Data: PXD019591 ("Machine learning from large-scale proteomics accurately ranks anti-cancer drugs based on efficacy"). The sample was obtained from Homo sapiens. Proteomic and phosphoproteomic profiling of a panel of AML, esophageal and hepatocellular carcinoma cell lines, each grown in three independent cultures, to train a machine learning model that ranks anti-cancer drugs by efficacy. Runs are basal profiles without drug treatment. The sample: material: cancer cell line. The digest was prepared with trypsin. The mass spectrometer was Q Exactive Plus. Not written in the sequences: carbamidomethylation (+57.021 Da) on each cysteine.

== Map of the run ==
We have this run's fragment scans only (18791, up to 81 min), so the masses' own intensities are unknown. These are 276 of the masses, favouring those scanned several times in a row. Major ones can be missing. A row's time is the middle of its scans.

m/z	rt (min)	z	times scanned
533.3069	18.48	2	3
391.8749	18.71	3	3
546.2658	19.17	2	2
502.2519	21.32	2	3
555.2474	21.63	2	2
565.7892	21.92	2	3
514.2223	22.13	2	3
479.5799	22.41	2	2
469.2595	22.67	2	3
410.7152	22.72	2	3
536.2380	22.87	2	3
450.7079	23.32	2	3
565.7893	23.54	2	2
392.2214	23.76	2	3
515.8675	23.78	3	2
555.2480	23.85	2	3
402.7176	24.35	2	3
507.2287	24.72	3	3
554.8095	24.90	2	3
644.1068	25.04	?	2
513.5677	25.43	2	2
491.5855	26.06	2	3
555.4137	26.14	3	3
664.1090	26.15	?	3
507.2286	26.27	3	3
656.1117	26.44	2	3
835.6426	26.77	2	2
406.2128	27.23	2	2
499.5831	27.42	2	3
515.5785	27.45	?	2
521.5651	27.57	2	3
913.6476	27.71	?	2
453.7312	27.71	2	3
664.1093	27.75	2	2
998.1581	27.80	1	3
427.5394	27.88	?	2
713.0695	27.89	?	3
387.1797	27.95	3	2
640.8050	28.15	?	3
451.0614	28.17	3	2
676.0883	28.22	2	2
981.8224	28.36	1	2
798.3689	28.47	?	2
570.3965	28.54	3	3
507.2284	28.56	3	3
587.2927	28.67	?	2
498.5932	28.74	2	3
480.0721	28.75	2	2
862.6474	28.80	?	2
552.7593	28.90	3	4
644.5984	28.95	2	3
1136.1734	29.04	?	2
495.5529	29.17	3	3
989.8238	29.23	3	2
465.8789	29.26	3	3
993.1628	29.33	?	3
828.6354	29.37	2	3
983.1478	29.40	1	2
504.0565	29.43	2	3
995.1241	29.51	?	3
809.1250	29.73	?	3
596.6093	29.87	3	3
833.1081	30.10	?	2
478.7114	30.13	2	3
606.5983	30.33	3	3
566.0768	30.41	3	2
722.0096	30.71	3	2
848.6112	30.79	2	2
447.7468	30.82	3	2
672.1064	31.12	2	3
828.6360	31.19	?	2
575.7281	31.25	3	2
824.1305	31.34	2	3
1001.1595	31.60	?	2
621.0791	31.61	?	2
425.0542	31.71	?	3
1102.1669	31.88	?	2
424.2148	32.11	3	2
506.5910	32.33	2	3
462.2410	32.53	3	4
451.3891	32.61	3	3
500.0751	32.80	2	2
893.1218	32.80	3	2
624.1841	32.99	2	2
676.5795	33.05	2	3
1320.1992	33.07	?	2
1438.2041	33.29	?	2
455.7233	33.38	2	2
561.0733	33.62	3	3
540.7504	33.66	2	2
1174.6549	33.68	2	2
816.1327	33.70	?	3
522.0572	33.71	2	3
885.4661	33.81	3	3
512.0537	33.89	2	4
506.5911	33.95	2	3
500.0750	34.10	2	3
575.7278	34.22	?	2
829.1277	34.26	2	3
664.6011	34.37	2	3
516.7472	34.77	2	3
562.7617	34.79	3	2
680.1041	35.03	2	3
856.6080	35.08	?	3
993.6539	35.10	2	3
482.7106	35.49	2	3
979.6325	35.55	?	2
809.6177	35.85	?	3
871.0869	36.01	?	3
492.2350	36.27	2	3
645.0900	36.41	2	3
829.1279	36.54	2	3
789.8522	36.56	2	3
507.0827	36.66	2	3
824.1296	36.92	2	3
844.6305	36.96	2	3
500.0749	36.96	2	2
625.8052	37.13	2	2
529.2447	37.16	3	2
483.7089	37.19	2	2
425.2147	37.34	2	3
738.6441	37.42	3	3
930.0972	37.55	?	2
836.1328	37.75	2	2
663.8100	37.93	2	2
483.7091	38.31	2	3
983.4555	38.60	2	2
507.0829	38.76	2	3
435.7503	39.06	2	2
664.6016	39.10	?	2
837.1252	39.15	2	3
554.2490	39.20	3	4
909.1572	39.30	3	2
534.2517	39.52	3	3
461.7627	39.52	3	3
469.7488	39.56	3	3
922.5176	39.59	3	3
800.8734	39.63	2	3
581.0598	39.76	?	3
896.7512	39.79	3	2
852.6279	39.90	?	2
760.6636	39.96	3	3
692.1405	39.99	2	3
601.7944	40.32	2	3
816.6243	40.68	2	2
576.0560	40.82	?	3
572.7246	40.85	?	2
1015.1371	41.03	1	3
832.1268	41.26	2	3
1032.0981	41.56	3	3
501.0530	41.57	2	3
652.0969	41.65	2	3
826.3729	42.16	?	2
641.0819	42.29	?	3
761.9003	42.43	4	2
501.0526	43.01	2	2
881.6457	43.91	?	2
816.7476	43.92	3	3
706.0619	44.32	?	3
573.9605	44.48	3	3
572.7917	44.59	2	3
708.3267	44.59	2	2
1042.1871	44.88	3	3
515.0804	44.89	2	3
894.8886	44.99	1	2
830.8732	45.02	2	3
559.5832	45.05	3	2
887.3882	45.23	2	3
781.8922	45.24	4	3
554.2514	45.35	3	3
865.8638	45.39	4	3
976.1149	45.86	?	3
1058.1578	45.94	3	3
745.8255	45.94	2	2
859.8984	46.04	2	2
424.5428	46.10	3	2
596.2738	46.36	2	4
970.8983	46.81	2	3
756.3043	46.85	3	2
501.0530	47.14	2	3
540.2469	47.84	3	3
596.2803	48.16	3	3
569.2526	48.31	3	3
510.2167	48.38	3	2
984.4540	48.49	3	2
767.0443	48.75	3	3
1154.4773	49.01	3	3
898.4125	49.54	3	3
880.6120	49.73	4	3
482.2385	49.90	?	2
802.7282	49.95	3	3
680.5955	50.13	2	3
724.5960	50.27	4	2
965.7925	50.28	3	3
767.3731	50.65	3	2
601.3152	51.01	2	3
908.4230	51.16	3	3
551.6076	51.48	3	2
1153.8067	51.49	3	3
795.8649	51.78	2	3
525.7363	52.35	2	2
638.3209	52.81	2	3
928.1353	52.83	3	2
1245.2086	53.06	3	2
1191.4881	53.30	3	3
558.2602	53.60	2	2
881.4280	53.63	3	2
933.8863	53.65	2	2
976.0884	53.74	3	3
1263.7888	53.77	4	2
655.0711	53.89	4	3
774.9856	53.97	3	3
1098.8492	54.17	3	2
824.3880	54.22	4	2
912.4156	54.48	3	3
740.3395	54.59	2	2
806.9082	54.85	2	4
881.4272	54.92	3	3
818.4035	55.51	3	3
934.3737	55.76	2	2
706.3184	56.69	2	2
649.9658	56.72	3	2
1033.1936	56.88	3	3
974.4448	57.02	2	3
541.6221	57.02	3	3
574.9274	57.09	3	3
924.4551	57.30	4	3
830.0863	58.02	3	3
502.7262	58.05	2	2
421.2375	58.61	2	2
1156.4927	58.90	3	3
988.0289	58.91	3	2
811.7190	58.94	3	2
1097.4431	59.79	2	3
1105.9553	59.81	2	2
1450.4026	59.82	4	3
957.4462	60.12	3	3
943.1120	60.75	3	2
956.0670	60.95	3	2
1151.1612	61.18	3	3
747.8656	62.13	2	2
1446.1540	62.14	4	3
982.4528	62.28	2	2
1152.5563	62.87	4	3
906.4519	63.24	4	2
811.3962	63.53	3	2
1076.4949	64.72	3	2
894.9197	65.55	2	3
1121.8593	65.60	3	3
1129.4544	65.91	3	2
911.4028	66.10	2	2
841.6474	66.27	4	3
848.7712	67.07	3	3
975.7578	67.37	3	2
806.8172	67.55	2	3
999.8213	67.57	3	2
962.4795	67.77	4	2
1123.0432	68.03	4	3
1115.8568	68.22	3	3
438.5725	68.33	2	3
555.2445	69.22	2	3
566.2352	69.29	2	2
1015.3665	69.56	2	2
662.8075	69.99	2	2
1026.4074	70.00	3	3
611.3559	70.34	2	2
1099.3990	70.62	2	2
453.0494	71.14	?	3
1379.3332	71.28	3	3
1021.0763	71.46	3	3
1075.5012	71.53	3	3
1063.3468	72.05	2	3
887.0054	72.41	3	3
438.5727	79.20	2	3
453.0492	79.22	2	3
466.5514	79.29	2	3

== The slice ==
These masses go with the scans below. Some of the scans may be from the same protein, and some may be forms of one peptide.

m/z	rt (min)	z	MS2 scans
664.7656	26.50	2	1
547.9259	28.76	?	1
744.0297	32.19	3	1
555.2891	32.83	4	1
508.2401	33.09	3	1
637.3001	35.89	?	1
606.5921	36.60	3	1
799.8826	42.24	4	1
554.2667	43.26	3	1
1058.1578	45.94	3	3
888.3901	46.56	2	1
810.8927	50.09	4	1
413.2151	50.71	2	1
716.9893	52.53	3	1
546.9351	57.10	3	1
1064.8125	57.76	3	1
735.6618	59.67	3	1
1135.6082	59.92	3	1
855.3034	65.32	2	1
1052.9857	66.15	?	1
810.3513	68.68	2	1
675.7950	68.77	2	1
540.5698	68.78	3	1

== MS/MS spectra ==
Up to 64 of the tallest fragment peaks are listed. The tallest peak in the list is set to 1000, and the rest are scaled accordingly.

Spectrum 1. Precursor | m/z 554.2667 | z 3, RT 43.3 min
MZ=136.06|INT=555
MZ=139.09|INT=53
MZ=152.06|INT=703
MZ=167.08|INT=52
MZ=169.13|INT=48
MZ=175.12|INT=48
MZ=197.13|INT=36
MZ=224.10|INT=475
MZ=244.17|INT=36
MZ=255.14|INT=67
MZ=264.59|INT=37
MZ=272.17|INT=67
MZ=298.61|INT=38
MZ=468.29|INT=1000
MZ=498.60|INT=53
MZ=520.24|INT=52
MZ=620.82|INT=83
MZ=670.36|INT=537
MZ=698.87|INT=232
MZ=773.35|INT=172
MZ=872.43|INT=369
Marked peaks:
ion	m/z
y(1)+ +R	175.12
y(2)+ +P	272.17
y(4)+ +PV	468.29
y(10)++	620.82
y(11)++ +V	670.36
y(12)++ +G	698.87
y(13)+++ +P	498.60
y(2)-NH3+	255.14
b(2)-H3PO4+	167.08
b(3)-H3PO4+	224.10
internal PV-CO	169.13
internal PV	197.13
Candidate: S[Phospho]PGVFRPEQDPVPR
Match probability: 90%
Source protein: Nonsense-mediated mRNA decay factor SMG7 (SMG7, Q92540)

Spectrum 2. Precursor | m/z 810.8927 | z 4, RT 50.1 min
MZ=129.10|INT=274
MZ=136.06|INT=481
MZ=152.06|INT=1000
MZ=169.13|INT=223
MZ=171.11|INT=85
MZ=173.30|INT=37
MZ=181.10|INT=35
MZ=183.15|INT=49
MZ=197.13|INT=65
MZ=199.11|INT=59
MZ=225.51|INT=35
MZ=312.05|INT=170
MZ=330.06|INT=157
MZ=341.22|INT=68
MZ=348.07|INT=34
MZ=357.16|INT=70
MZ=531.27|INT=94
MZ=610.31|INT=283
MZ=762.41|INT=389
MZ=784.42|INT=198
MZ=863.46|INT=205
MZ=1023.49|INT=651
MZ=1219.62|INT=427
Marked peaks:
ion	m/z
y(6)+	762.41
y(7)+ +T	863.46
y(8)+ +C	1023.49
y(10)+ +PV	1219.62
y(10)++	610.31
b(8)-H3PO4+	784.42
internal PV-CO	169.13
internal PT-CO	171.11
internal PT-H2O	181.10
internal PV	197.13
internal PT	199.11
internal PVC	357.16
Candidate: KVSGTLDT[Phospho]PEKTVDSQGPTPVCTPTFLER
Match probability: 30%
Lower-ranked matches: KVS[Phospho]GTLDTPEKTVDSQGPTPVCTPTFLER [15%]; KVSGT[Phospho]LDTPEKTVDSQGPTPVCTPTFLER [5%]; something else [50%]
The peaks do not settle the modification site.
Source protein: MKI67 FHA domain-interacting nucleolar phosphoprotein (NIFK, Q9BYG3), if the peptide is right

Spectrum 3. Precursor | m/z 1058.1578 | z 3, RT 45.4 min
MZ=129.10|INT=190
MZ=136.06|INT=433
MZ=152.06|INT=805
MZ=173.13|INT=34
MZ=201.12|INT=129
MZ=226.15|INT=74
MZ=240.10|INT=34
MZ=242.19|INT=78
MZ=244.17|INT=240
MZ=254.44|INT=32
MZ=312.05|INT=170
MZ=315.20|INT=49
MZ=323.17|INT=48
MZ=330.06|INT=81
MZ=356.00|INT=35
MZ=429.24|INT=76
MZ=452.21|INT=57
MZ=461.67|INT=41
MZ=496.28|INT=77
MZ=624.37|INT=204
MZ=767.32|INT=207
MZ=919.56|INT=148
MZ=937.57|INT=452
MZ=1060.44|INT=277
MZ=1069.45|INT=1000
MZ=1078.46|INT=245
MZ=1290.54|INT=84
Marked peaks:
ion	m/z
y(2)+ +PK	244.17
y(3)+ +A	315.20
y(4)+ +N	429.24
b(2)+ +SI	201.12
b(9)+	937.57
y(1)-H2O+	129.10
y(2)-H2O+	226.15
y(20)-H3PO4++	1069.45
b(9)-H2O+	919.56
a(2)+	173.13
internal LK	242.19
internal PPQ	323.17
internal PPQE	452.21
internal PSTPI	496.28
Candidate: SILKPSTPIPPQEGEEVGES[Phospho]SEEQDNAPK
Match probability: 20%
Lower-ranked matches: SILKPSTPIPPQEGEEVGESS[Phospho]EEQDNAPK [20%]; SILKPST[Phospho]PIPPQEGEEVGESSEEQDNAPK [10%]; SILKPS[Phospho]TPIPPQEGEEVGESSEEQDNAPK [5%]; something else [45%]
The peaks do not settle the modification site.
Source protein: Tight junction protein 2 (TJP2, Q9UDY2), if the peptide is right

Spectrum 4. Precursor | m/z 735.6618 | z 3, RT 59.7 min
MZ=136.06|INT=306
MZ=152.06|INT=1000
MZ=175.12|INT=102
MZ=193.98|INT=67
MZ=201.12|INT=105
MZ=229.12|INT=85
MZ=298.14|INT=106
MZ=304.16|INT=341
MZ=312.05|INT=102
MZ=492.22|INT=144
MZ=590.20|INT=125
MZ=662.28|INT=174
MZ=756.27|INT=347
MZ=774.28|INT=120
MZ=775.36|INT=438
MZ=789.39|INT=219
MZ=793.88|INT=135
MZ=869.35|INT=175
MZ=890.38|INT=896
Marked peaks:
ion	m/z
y(1)+ +R	175.12
y(2)+ +E	304.16
y(5)+ +NED	662.28
y(6)+ +L	775.36
y(7)+ +D	890.38
b(5)+	590.20
b(7)+ +PS	774.28
b(5)-H3PO4+	492.22
b(7)-H2O+	756.27
b(8)-H3PO4+	789.39
b(8)-H2O+	869.35
internal SI	201.12
internal LD	229.12
Candidate: HAVS[Phospho]DPSILDSLDLNEDER
Match probability: 90%
Source protein: Eukaryotic translation initiation factor 2 subunit 1 (EIF2S1, P05198)

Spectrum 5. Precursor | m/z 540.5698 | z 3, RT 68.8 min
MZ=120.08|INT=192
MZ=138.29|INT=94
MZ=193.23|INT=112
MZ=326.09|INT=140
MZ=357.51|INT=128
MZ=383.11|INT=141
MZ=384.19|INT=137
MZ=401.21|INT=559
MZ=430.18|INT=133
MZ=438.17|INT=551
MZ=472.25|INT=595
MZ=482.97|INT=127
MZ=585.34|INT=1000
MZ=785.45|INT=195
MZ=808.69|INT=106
Marked peaks:
ion	m/z
y(3)+ +PER	401.21
y(4)+ +A	472.25
y(5)+ +L	585.34
y(7)+ +SL	785.45
y(3)-NH3+	384.19
b(5)-H3PO4+	430.18
Imm-F	120.08
Candidate: S[Phospho]MSAAFCSLLAPER
Match probability: 55%
Lower-ranked matches: SMS[Phospho]AAFCSLLAPER [30%]
The peaks do not settle the modification site.
Source protein: Ras and Rab interactor 1 (RIN1, Q13671)

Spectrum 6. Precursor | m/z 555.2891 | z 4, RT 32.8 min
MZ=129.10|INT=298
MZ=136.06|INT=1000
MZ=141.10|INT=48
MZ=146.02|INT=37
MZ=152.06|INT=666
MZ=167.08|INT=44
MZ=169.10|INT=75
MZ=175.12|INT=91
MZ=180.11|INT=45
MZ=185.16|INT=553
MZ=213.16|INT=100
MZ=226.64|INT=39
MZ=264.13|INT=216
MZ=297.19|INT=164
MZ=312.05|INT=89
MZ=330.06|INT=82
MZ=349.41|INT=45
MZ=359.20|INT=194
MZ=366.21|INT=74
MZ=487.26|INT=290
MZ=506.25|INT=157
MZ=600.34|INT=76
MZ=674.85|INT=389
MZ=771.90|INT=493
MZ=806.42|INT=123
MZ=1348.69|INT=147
Marked peaks:
ion	m/z
y(1)+ +R	175.12
y(3)+ +PS	359.20
y(5)+ +GA	487.26
y(6)+ +L	600.34
y(13)+	1348.69
y(13)++	674.85
y(15)++ +PP	771.90
b(2)+ +VI	213.16
y(16)-H3PO4++	806.42
a(2)+	185.16
internal PA-CO	141.10
internal PA	169.10
internal PAK	297.19
Candidate: VIPAKS[Phospho]PPPPTHSTQLGAPSR
Match probability: 90%
Source protein: Myocyte-specific enhancer factor 2D (MEF2D, Q14814)

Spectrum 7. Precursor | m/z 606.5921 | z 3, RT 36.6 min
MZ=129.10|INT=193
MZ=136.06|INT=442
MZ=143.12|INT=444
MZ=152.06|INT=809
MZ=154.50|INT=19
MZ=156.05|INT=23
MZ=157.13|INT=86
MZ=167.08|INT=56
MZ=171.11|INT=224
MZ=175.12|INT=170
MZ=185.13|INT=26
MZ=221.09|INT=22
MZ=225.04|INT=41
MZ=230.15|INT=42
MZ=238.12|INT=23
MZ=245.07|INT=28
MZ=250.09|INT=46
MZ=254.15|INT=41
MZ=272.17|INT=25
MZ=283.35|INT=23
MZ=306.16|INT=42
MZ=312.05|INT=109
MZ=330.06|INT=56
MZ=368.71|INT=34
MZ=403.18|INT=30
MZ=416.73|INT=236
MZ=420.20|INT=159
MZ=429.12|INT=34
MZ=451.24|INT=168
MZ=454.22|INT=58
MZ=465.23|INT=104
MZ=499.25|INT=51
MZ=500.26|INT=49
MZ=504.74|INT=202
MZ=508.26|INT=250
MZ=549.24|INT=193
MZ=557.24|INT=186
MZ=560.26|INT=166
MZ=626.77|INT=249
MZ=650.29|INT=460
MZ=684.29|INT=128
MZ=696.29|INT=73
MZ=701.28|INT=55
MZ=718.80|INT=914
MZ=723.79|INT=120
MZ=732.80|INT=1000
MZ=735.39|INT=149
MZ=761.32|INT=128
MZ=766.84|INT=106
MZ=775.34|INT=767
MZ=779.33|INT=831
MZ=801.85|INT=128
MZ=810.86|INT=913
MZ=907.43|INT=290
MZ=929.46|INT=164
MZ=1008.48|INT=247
Marked peaks:
ion	m/z
y(1)+ +R	175.12
y(2)+ +M	306.16
y(3)+ +N	420.20
y(4)+ +E	549.24
y(5)+ +T	650.29
y(6)+ +E	779.33
y(7)+ +K	907.43
y(7)++	454.22
y(8)+ +T	1008.48
y(8)++	504.74
y(10)++ +DE	626.77
y(11)++ +D	684.29
b(2)+ +VA	171.11
y(3)-NH3+	403.18
y(6)-H2O+	761.32
y(9)-H2O++	560.26
y(12)-H3PO4++	718.80
y(13)-H3PO4++	775.34
y(14)-H3PO4++	810.86
a(2)+	143.12
internal TK	230.15
internal DE	245.07
Candidate: VALS[Phospho]DDETKETENMR
Match probability: 99%
Source protein: DNA polymerase delta subunit 3 (POLD3, Q15054)

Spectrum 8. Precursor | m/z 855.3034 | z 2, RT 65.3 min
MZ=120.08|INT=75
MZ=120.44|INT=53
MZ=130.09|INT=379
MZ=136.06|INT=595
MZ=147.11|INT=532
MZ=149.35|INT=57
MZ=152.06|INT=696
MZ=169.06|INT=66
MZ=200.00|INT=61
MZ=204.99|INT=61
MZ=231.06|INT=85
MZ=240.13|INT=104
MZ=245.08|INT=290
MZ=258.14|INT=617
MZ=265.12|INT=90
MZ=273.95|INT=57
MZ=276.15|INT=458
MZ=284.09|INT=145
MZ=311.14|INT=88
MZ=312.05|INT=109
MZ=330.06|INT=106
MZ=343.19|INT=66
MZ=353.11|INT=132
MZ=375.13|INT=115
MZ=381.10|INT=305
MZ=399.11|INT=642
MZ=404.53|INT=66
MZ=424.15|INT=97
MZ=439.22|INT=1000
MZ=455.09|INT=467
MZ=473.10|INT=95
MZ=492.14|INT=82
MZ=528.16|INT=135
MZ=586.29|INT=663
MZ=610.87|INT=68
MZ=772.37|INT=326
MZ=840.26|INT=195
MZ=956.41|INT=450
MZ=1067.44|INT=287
Marked peaks:
ion	m/z
y(1)+ +K	147.11
y(2)+ +E	276.15
y(3)+ +Y	439.22
y(4)+ +F	586.29
y(5)+ +W	772.37
b(2)+ +[Gln->pyro-Glu]-QG	169.06
b(3)+ +D	284.09
b(4)+ +D	399.11
b(5)+ +E	528.16
y(1)-NH3+	130.09
y(2)-H2O+	258.14
y(7)-H3PO4+	956.41
b(4)-H2O+	381.10
b(8)-H3PO4+	840.26
internal DD	231.06
internal DE	245.08
internal FY	311.14
Imm-F	120.08
Candidate: [Gln->pyro-Glu]-QGDDEQS[Phospho]DWFYEK
Match probability: 99%
Source protein: G patch domain-containing protein 2 (GPATCH2, Q9NW75)

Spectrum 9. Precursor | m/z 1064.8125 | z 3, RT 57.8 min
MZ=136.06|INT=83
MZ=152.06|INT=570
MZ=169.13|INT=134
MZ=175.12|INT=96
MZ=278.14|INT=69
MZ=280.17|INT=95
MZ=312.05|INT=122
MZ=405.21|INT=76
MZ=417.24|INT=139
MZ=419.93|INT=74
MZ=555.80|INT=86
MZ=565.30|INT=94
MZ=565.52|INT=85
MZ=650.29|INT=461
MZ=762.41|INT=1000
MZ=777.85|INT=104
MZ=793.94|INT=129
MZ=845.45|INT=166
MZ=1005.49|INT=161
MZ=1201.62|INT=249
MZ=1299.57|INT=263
Marked peaks:
ion	m/z
y(1)+ +R	175.12
y(3)+ +LE	417.24
y(6)+ +PTF	762.41
y(10)+	1299.57
y(10)++	650.29
y(13)++ +GPT	777.85
y(7)-H3PO4+	845.45
y(8)-H3PO4+	1005.49
Candidate: VSGTLDT[Phospho]PEKTVDSQGPTPVCT[Phospho]PTFLER
Match probability: 35%
Lower-ranked matches: VS[Phospho]GTLDTPEKTVDSQGPTPVCT[Phospho]PTFLER [15%]; VSGTLDTPEKTVDS[Phospho]QGPTPVCT[Phospho]PTFLER [10%]; VSGTLDTPEKTVDSQGPT[Phospho]PVCT[Phospho]PTFLER [10%]; something else [30%]
The peaks do not settle the modification site.
Source protein: MKI67 FHA domain-interacting nucleolar phosphoprotein (NIFK, Q9BYG3), if the peptide is right

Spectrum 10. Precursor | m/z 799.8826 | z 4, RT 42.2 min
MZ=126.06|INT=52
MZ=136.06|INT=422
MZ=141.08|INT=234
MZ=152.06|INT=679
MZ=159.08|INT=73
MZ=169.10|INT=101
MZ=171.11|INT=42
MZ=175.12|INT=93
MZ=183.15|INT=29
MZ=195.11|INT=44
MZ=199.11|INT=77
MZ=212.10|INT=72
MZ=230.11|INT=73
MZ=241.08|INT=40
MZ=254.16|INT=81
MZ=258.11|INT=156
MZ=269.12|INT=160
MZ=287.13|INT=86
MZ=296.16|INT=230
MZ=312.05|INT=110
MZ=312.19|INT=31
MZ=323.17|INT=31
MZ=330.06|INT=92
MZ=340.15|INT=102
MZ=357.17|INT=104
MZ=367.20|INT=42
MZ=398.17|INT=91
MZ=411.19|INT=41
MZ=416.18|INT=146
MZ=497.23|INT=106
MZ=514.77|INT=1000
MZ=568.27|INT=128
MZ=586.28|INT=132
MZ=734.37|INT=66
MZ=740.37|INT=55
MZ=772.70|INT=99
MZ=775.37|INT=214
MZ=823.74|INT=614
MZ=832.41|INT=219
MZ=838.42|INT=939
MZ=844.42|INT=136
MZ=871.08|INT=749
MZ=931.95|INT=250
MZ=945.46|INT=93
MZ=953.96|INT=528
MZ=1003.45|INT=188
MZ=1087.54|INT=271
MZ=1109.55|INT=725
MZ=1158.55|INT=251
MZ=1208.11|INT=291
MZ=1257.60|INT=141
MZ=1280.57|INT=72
Marked peaks:
ion	m/z
y(1)+ +R	175.12
y(7)+	775.37
y(9)++ +PR	514.77
y(21)++	1158.55
y(21)+++	772.70
y(23)++ +PT	1257.60
y(24)+++ +P	871.08
b(2)+ +GT	159.08
b(3)+ +Q	287.13
b(4)+ +E	416.18
b(6)+ +VA	586.28
y(18)-H3PO4++	953.96
y(21)-H3PO4++	1109.55
b(3)-H2O+	269.12
b(4)-H2O+	398.17
b(5)-H2O+	497.23
b(6)-H2O+	568.27
internal AP	169.10
internal VA	171.11
internal PP	195.11
internal PT	199.11
internal TQ-H2O	212.10
internal TQ	230.11
internal PR	254.16
internal QE	258.11
internal PPT	296.16
internal TPL	312.19
internal QEV	357.17
internal APPT	367.20
Candidate: GTQEVAPPTPLTPTSHTANTS[Phospho]PRPVSGMER
Match probability: 50%
Lower-ranked matches: GTQEVAPPTPLTPTS[Phospho]HTANTSPRPVSGMER [15%]; GTQEVAPPTPLTPT[Phospho]SHTANTSPRPVSGMER [10%]; GTQEVAPPTPLTPTSHT[Phospho]ANTSPRPVSGMER [5%]; something else [20%]
The peaks do not settle the modification site.
Source protein: Isoform 2 of Casein kinase I isoform delta (CSNK1D, P48730-2) (or a close relative)

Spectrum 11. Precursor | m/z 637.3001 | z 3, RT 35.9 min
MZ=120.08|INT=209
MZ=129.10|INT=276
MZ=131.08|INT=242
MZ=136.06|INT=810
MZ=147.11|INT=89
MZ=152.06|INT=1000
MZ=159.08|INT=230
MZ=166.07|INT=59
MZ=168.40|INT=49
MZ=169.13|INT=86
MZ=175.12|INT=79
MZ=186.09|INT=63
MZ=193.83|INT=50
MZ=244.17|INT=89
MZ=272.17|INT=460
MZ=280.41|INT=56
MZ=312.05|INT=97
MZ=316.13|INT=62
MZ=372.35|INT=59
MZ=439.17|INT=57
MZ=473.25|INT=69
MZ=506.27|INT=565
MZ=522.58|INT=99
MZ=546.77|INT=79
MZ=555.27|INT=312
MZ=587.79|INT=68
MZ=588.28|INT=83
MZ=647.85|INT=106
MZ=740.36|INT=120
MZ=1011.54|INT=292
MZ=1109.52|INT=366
Marked peaks:
ion	m/z
y(1)+ +R	175.12
y(2)+ +P	272.17
y(3)+ +S[Phospho]	439.17
y(9)+	1109.52
y(9)++	555.27
b(2)+ +SA	159.08
y(9)-H3PO4+	1011.54
y(9)-H3PO4++	506.27
y(12)-H3PO4++	647.85
a(2)+	131.08
internal QG	186.09
Candidate: SAQGSSSPVPSMVQKS[Phospho]PR
Match probability: 90%
Source protein: Nuclear pore complex protein Nup214 (NUP214, P35658)

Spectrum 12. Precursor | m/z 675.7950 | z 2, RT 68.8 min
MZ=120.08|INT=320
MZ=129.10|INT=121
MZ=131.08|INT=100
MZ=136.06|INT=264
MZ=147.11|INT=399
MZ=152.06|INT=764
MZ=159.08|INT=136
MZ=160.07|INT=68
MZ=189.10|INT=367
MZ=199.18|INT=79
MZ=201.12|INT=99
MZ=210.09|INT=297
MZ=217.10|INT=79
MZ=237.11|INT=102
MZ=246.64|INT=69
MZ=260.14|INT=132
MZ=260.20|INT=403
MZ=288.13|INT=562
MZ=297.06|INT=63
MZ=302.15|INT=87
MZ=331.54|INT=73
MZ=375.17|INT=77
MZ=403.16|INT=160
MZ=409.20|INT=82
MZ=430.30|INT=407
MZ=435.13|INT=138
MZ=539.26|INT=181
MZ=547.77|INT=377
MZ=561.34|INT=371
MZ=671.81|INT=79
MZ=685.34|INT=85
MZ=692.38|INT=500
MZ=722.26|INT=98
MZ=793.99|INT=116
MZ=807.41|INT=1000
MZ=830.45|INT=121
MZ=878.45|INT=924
Marked peaks:
ion	m/z
y(1)+ +K	147.11
y(2)+ +L	260.20
y(4)+ +GI	430.30
y(5)+ +M	561.34
y(6)+ +M	692.38
y(7)+ +D	807.41
y(8)+ +A	878.45
b(2)+ +AS	159.08
y(1)-H2O+	129.10
y(10)-H3PO4++	547.77
b(4)-H3PO4+	375.17
a(2)+	131.08
internal MGI	302.15
internal DMMG	435.13
Imm-F	120.08
Candidate: ASS[Phospho]FADMMGILK
Match probability: 98%
Source protein: Mitochondrial fission regulator 1-like (MTFR1L, Q9H019)

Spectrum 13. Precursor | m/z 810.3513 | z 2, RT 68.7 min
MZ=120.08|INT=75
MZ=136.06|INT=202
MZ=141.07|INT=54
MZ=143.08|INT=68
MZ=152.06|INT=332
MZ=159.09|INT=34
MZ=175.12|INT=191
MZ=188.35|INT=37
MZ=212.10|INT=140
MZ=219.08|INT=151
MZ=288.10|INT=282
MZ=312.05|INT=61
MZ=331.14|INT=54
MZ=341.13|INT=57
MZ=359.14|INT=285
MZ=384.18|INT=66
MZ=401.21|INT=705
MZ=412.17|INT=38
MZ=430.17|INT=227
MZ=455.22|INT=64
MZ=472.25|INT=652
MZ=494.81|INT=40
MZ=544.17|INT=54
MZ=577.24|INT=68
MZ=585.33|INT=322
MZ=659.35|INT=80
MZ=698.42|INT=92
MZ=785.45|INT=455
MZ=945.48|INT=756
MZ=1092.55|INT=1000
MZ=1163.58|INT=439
Marked peaks:
ion	m/z
y(1)+ +R	175.12
y(3)+ +PE	401.21
y(4)+ +A	472.25
y(5)+ +L	585.33
y(6)+ +L	698.42
y(7)+ +S	785.45
y(8)+ +C	945.48
y(9)+ +F	1092.55
y(10)+ +A	1163.58
b(2)+ +SM	219.08
y(3)-NH3+	384.18
y(4)-NH3+	455.22
b(3)-H3PO4+	288.10
b(4)-H3PO4+	359.14
b(5)-H3PO4+	430.17
b(6)-H3PO4+	577.24
internal AA	143.08
Imm-F	120.08
Candidate: SMS[Phospho]AAFCSLLAPER
Match probability: 95%
Source protein: Ras and Rab interactor 1 (RIN1, Q13671)

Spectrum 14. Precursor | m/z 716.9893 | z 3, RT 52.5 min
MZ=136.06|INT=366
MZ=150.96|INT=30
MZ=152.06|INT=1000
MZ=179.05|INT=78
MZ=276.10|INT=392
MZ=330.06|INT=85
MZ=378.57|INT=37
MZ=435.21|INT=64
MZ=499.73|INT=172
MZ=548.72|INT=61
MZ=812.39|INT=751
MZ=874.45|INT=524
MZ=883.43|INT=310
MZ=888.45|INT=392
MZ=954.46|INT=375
Marked peaks:
ion	m/z
y(1)+ +C	179.05
y(2)+ +P	276.10
y(6)+	812.39
y(7)+ +A	883.43
y(8)+ +A	954.46
b(9)++	548.72
b(8)-H3PO4++	435.21
b(9)-H3PO4++	499.73
b(16)-H3PO4++	888.45
Candidate: S[Phospho]ASQDRLEEVAAPRPWPC
Match probability: 65%
Lower-ranked matches: SAS[Phospho]QDRLEEVAAPRPWPC [25%]
The peaks do not settle the modification site.
Source protein: Rho GTPase-activating protein 23 (ARHGAP23, Q9P227)

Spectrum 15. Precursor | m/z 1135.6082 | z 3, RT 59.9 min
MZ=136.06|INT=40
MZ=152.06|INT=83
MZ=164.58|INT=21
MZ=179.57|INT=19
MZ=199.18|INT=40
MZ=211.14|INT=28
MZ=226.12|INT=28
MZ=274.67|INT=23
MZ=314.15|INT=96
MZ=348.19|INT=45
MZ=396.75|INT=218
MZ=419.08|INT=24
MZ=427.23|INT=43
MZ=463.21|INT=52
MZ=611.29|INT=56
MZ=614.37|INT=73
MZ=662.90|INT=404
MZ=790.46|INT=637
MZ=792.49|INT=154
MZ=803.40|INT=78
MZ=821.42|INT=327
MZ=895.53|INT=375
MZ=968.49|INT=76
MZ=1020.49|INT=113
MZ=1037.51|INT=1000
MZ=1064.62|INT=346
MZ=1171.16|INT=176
Marked peaks:
ion	m/z
y(7)+	792.49
y(7)++	396.75
y(11)++	614.37
y(12)++ +P	662.90
y(15)++ +PAS	790.46
y(17)++ +PI	895.53
y(20)++ +PLQ	1064.62
y(23)-H3PO4++	1171.16
a(2)+	199.18
internal PL	211.14
internal PQ	226.12
Candidate: ILEGPQQSLSGS[Phospho]PLQPIPASPPPQIPPGLRPR
Match probability: 50%
Lower-ranked matches: ILEGPQQSLS[Phospho]GSPLQPIPASPPPQIPPGLRPR [10%]; something else [40%]
The peaks do not settle the modification site.
Source protein: DNA-directed RNA polymerase I subunit RPA34 (POLR1G, O15446), if the peptide is right

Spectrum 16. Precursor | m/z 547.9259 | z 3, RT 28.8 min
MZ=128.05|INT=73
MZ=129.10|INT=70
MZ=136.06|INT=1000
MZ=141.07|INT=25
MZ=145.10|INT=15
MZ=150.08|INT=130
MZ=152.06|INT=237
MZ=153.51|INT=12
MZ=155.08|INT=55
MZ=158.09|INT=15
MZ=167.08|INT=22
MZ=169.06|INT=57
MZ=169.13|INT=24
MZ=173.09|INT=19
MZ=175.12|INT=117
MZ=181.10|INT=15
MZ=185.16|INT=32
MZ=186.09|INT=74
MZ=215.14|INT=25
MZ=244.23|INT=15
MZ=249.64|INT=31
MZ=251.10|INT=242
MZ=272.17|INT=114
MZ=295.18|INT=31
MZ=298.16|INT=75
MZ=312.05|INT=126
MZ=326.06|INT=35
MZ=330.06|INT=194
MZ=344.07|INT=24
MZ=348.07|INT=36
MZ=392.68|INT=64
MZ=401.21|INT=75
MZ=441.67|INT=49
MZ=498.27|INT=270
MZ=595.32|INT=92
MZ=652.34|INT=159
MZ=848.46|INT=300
Marked peaks:
ion	m/z
y(1)+ +R	175.12
y(3)+ +PE	401.21
y(4)+ +P	498.27
y(4)++	249.64
y(5)+ +P	595.32
y(5)++	298.16
y(6)+ +G	652.34
y(8)+ +PV	848.46
b(2)+ +AN	186.09
b(2)-NH3+	169.06
a(2)+	158.09
Candidate: ANESS[Phospho]PKPVGPPPER
Match probability: 75%
Lower-ranked matches: ANES[Phospho]SPKPVGPPPER [25%]
The peaks do not settle the modification site.
Source protein: Allograft inflammatory factor 1-like (AIF1L, Q9BQI0)

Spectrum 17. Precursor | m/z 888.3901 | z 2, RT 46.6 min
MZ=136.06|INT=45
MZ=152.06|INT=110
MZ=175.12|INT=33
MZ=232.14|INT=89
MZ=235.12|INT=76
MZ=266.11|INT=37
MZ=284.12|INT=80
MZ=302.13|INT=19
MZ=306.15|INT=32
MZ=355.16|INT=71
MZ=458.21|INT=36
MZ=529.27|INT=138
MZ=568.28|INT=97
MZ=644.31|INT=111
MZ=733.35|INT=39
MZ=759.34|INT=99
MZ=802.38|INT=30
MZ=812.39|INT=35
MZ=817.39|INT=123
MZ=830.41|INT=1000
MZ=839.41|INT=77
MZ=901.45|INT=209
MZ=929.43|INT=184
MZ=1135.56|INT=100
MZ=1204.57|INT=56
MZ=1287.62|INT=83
Marked peaks:
ion	m/z
y(1)+ +R	175.12
y(2)+ +G	232.14
y(5)+ +PAE	529.27
y(8)+ +PGF	830.41
y(9)+ +A	901.45
y(11)+ +PH	1135.56
y(11)++	568.28
b(3)+ +[Acetyl]-ATS	302.13
b(3)-H2O+	284.12
b(4)-H2O+	355.16
internal PH	235.12
internal PHA	306.15
Candidate: [Acetyl]-ATSATS[Phospho]PHAPGFPAEGR
Match probability: 95%
Source protein: tRNA:m(4)X modification enzyme TRM13 homolog (TRMT13, Q9NUP7)

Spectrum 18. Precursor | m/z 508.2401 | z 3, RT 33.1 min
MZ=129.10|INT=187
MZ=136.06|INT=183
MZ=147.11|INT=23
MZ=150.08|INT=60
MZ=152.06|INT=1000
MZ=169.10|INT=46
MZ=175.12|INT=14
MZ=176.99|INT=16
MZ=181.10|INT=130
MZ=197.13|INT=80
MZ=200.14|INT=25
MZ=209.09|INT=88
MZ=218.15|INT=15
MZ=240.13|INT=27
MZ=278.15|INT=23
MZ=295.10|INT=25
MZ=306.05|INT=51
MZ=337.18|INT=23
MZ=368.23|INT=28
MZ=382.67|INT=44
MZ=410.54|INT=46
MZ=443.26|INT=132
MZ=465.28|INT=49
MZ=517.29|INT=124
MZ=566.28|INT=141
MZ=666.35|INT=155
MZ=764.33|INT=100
Marked peaks:
ion	m/z
y(1)+ +K	147.11
y(2)+ +A	218.15
y(4)+ +PQ	443.26
y(7)+ +PGS[Phospho]	764.33
y(7)++	382.67
y(11)++	566.28
b(2)+ +IT[Phospho]	295.10
y(1)-H2O+	129.10
y(2)-H2O+	200.14
y(7)-H3PO4+	666.35
y(11)-H3PO4++	517.29
b(2)-H3PO4+	197.13
internal PAA	240.13
internal PPAA	337.18
internal PAAK	368.23
Candidate: IT[Phospho]PPAAKPGS[Phospho]PQAK
Match probability: 90%
Source protein: Nuclear pore complex protein Nup214 (NUP214, P35658)

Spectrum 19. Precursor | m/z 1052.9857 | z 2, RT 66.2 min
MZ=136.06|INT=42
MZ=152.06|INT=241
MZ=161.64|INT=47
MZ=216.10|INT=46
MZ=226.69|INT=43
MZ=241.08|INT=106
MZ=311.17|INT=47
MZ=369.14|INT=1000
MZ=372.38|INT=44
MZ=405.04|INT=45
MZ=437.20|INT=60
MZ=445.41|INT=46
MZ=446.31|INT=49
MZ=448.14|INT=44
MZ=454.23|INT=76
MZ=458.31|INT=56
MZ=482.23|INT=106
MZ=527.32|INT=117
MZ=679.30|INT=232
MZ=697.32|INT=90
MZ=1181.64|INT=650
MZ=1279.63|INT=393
Marked peaks:
ion	m/z
y(11)+	1279.63
b(2)+ +[Gln->pyro-Glu]-QE	241.08
b(3)+ +Q	369.14
b(4)+ +I	482.23
b(6)+ +NT	697.32
y(5)-H3PO4+	527.32
y(11)-H3PO4+	1181.64
b(6)-H2O+	679.30
a(4)+	454.23
internal NT	216.10
Candidate: [Gln->pyro-Glu]-QEQINTEPLEDTVLS[Phospho]PTK
Match probability: 70%
Lower-ranked matches: [Gln->pyro-Glu]-QEQINTEPLEDTVLSPT[Phospho]K [20%]
The peaks do not settle the modification site.
Source protein: DNA-directed RNA polymerase I subunit RPA34 (POLR1G, O15446)

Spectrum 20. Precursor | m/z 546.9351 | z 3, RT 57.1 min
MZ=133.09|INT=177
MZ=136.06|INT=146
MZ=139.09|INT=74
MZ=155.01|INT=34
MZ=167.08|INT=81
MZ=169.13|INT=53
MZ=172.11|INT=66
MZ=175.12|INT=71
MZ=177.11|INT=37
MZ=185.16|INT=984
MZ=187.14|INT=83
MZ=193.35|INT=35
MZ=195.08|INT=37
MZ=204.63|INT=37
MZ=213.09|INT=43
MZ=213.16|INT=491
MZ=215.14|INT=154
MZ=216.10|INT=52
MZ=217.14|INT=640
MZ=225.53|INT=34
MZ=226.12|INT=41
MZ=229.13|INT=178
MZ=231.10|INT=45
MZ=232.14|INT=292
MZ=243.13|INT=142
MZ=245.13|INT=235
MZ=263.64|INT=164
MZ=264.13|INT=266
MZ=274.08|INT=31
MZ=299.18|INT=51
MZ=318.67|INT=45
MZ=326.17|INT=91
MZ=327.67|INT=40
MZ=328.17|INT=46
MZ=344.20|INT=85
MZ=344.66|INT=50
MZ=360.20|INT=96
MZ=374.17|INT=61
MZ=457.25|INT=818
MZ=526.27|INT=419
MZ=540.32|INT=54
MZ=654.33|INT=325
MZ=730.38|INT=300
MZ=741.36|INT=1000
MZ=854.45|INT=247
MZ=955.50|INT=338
Marked peaks:
ion	m/z
y(1)+ +R	175.12
y(2)+ +G	232.14
y(3)+ +Q	360.20
y(4)+ +P	457.25
y(4)++	229.13
b(2)+ +LV	213.16
b(3)+ +M	344.20
y(5)-H3PO4+	526.27
y(5)-H3PO4++	263.64
y(6)-H3PO4+	654.33
y(6)-H3PO4++	327.67
y(7)-H3PO4+	741.36
y(8)-H3PO4+	854.45
y(9)-H3PO4+	955.50
a(2)+	185.16
internal TL-CO	187.14
internal ET-H2O	213.09
internal TL	215.14
internal SQ	216.10
internal ML-CO	217.14
internal PQ	226.12
internal ET	231.10
internal LE	243.13
internal ML	245.13
internal MLE	374.17
Candidate: LVMLETLSQS[Phospho]PQGR
Match probability: 99%
Source protein: Poly(rC)-binding protein 1 (PCBP1, Q15365)

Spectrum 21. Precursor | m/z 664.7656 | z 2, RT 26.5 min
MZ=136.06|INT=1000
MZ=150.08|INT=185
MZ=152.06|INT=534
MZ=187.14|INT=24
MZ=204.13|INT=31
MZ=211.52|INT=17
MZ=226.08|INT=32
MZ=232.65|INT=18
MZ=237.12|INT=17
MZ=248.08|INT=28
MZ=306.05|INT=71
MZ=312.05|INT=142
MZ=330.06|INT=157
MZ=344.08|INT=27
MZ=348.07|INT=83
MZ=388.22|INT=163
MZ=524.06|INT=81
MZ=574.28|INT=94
Marked peaks:
ion	m/z
y(2)+ +GK	204.13
y(4)+ +PS	388.22
y(6)+ +GE	574.28
a(2)+	187.14
Candidate: LTS[Phospho]DEEGEPSGK
Match probability: 45%
Lower-ranked matches: LT[Phospho]SDEEGEPSGK [45%]
The peaks do not settle the modification site.
Source protein: RNA polymerase-associated protein LEO1 (LEO1, Q8WVC0)

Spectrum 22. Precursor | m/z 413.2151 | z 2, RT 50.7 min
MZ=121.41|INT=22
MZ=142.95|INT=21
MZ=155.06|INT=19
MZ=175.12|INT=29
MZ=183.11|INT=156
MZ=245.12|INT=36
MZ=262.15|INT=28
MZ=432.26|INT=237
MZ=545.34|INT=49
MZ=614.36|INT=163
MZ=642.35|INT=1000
Marked peaks:
ion	m/z
y(1)+ +R	175.12
y(2)+ +S	262.15
y(4)+ +GL	432.26
y(5)+ +L	545.34
y(2)-NH3+	245.12
y(6)-H3PO4+	614.36
b(2)-H3PO4+	183.11
Candidate: LS[Phospho]LGLSR
Match probability: 90%
Lower-ranked matches: IS[Phospho]LGISR [10%]
Mass alone cannot separate the I and L versions.
Source protein: PDZ and LIM domain protein 7 (PDLIM7, Q9NR12) (or a close relative)

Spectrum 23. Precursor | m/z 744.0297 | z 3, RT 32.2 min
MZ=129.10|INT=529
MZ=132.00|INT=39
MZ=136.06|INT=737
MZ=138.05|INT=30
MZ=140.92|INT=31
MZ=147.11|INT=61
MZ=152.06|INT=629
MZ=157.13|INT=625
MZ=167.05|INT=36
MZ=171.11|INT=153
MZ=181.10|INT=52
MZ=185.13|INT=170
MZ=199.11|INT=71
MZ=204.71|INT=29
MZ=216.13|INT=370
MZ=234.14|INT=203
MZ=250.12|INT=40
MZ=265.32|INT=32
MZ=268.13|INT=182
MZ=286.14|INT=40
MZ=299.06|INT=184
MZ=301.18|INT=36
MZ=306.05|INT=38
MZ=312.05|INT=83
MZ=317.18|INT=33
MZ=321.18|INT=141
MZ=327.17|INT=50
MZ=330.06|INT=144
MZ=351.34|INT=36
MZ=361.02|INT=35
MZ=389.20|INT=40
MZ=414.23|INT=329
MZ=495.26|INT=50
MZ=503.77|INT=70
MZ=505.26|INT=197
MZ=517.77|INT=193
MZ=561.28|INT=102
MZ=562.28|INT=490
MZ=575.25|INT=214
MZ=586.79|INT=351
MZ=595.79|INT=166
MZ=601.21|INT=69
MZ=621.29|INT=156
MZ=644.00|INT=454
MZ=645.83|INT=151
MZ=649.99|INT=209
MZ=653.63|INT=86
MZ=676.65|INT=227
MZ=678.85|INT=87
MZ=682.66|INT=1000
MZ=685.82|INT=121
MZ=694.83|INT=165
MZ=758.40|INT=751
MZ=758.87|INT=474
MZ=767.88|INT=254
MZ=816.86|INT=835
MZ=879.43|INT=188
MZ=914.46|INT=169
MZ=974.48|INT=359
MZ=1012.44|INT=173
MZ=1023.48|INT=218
Marked peaks:
ion	m/z
y(1)+ +K	147.11
y(2)+ +S	234.14
y(3)+ +S	321.18
y(5)+ +PS	505.26
y(6)+ +G	562.28
y(8)+ +PV	758.40
y(10)+ +SS[Phospho]	1012.44
y(11)++ +H	575.25
y(16)++	816.86
y(20)++	1023.48
y(20)+++	682.66
b(2)+ +AL	185.13
y(1)-H2O+	129.10
y(2)-H2O+	216.13
y(10)-H3PO4+	914.46
y(16)-H3PO4++	767.88
y(20)-H3PO4++	974.48
a(2)+	157.13
internal PTS-H2O	268.13
internal PTS	286.14
internal TSK	317.18
internal PTSK	414.23
internal PEGSLH	621.29
Candidate: ALPTSKPEGSLHSS[Phospho]PVGPSSSK
Match probability: 75%
Lower-ranked matches: ALPTSKPEGSLHS[Phospho]SPVGPSSSK [15%]
The peaks do not settle the modification site.
Source protein: Zinc finger CCCH domain-containing protein 4 (ZC3H4, Q9UPT8)

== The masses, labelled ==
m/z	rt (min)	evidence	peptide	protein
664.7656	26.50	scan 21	LTS[Phospho]DEEGEPSGK (site uncertain)	LEO1
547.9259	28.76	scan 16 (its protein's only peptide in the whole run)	ANESS[Phospho]PKPVGPPPER (site uncertain)	AIF1L (rests on one peptide)
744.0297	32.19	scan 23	ALPTSKPEGSLHSS[Phospho]PVGPSSSK (site uncertain)	ZC3H4
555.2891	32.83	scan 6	VIPAKS[Phospho]PPPPTHSTQLGAPSR	MEF2D
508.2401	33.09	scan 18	IT[Phospho]PPAAKPGS[Phospho]PQAK	NUP214
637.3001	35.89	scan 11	SAQGSSSPVPSMVQKS[Phospho]PR	NUP214
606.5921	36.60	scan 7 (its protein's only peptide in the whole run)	VALS[Phospho]DDETKETENMR	POLD3 (rests on one peptide)
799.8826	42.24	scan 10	GTQEVAPPTPLTPTSHTANTS[Phospho]PRPVSGMER (site uncertain)	CSNK1D (or a close relative)
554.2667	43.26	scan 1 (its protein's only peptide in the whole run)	S[Phospho]PGVFRPEQDPVPR	SMG7 (rests on one peptide)
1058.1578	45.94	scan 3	SILKPSTPIPPQEGEEVGES[Phospho]SEEQDNAPK (only a guess)	TJP2, if the peptide is right
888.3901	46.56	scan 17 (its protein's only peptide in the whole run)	[Acetyl]-ATSATS[Phospho]PHAPGFPAEGR	TRMT13 (rests on one peptide)
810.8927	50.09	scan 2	KVSGTLDT[Phospho]PEKTVDSQGPTPVCTPTFLER (only a guess)	NIFK, if the peptide is right
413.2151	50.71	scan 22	LS[Phospho]LGLSR	PDLIM7 (or a close relative)
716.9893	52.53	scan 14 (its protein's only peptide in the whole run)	S[Phospho]ASQDRLEEVAAPRPWPC (site uncertain)	ARHGAP23 (rests on one peptide)
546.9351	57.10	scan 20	LVMLETLSQS[Phospho]PQGR	PCBP1
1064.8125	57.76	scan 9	VSGTLDT[Phospho]PEKTVDSQGPTPVCT[Phospho]PTFLER (only a guess)	NIFK, if the peptide is right
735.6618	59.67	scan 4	HAVS[Phospho]DPSILDSLDLNEDER	EIF2S1
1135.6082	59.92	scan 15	ILEGPQQSLSGS[Phospho]PLQPIPASPPPQIPPGLRPR (only a guess)	POLR1G, if the peptide is right
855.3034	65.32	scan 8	[Gln->pyro-Glu]-QGDDEQS[Phospho]DWFYEK	GPATCH2
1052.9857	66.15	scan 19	[Gln->pyro-Glu]-QEQINTEPLEDTVLS[Phospho]PTK (site uncertain)	POLR1G
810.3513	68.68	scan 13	SMS[Phospho]AAFCSLLAPER	RIN1
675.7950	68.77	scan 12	ASS[Phospho]FADMMGILK	MTFR1L
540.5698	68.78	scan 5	S[Phospho]MSAAFCSLLAPER (site uncertain)	RIN1

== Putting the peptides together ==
- Scans 11 and 18: 2 peptides of Nuclear pore complex protein Nup214 (NUP214, P35658). These scans cover residues 651-682 of its 2090 residues.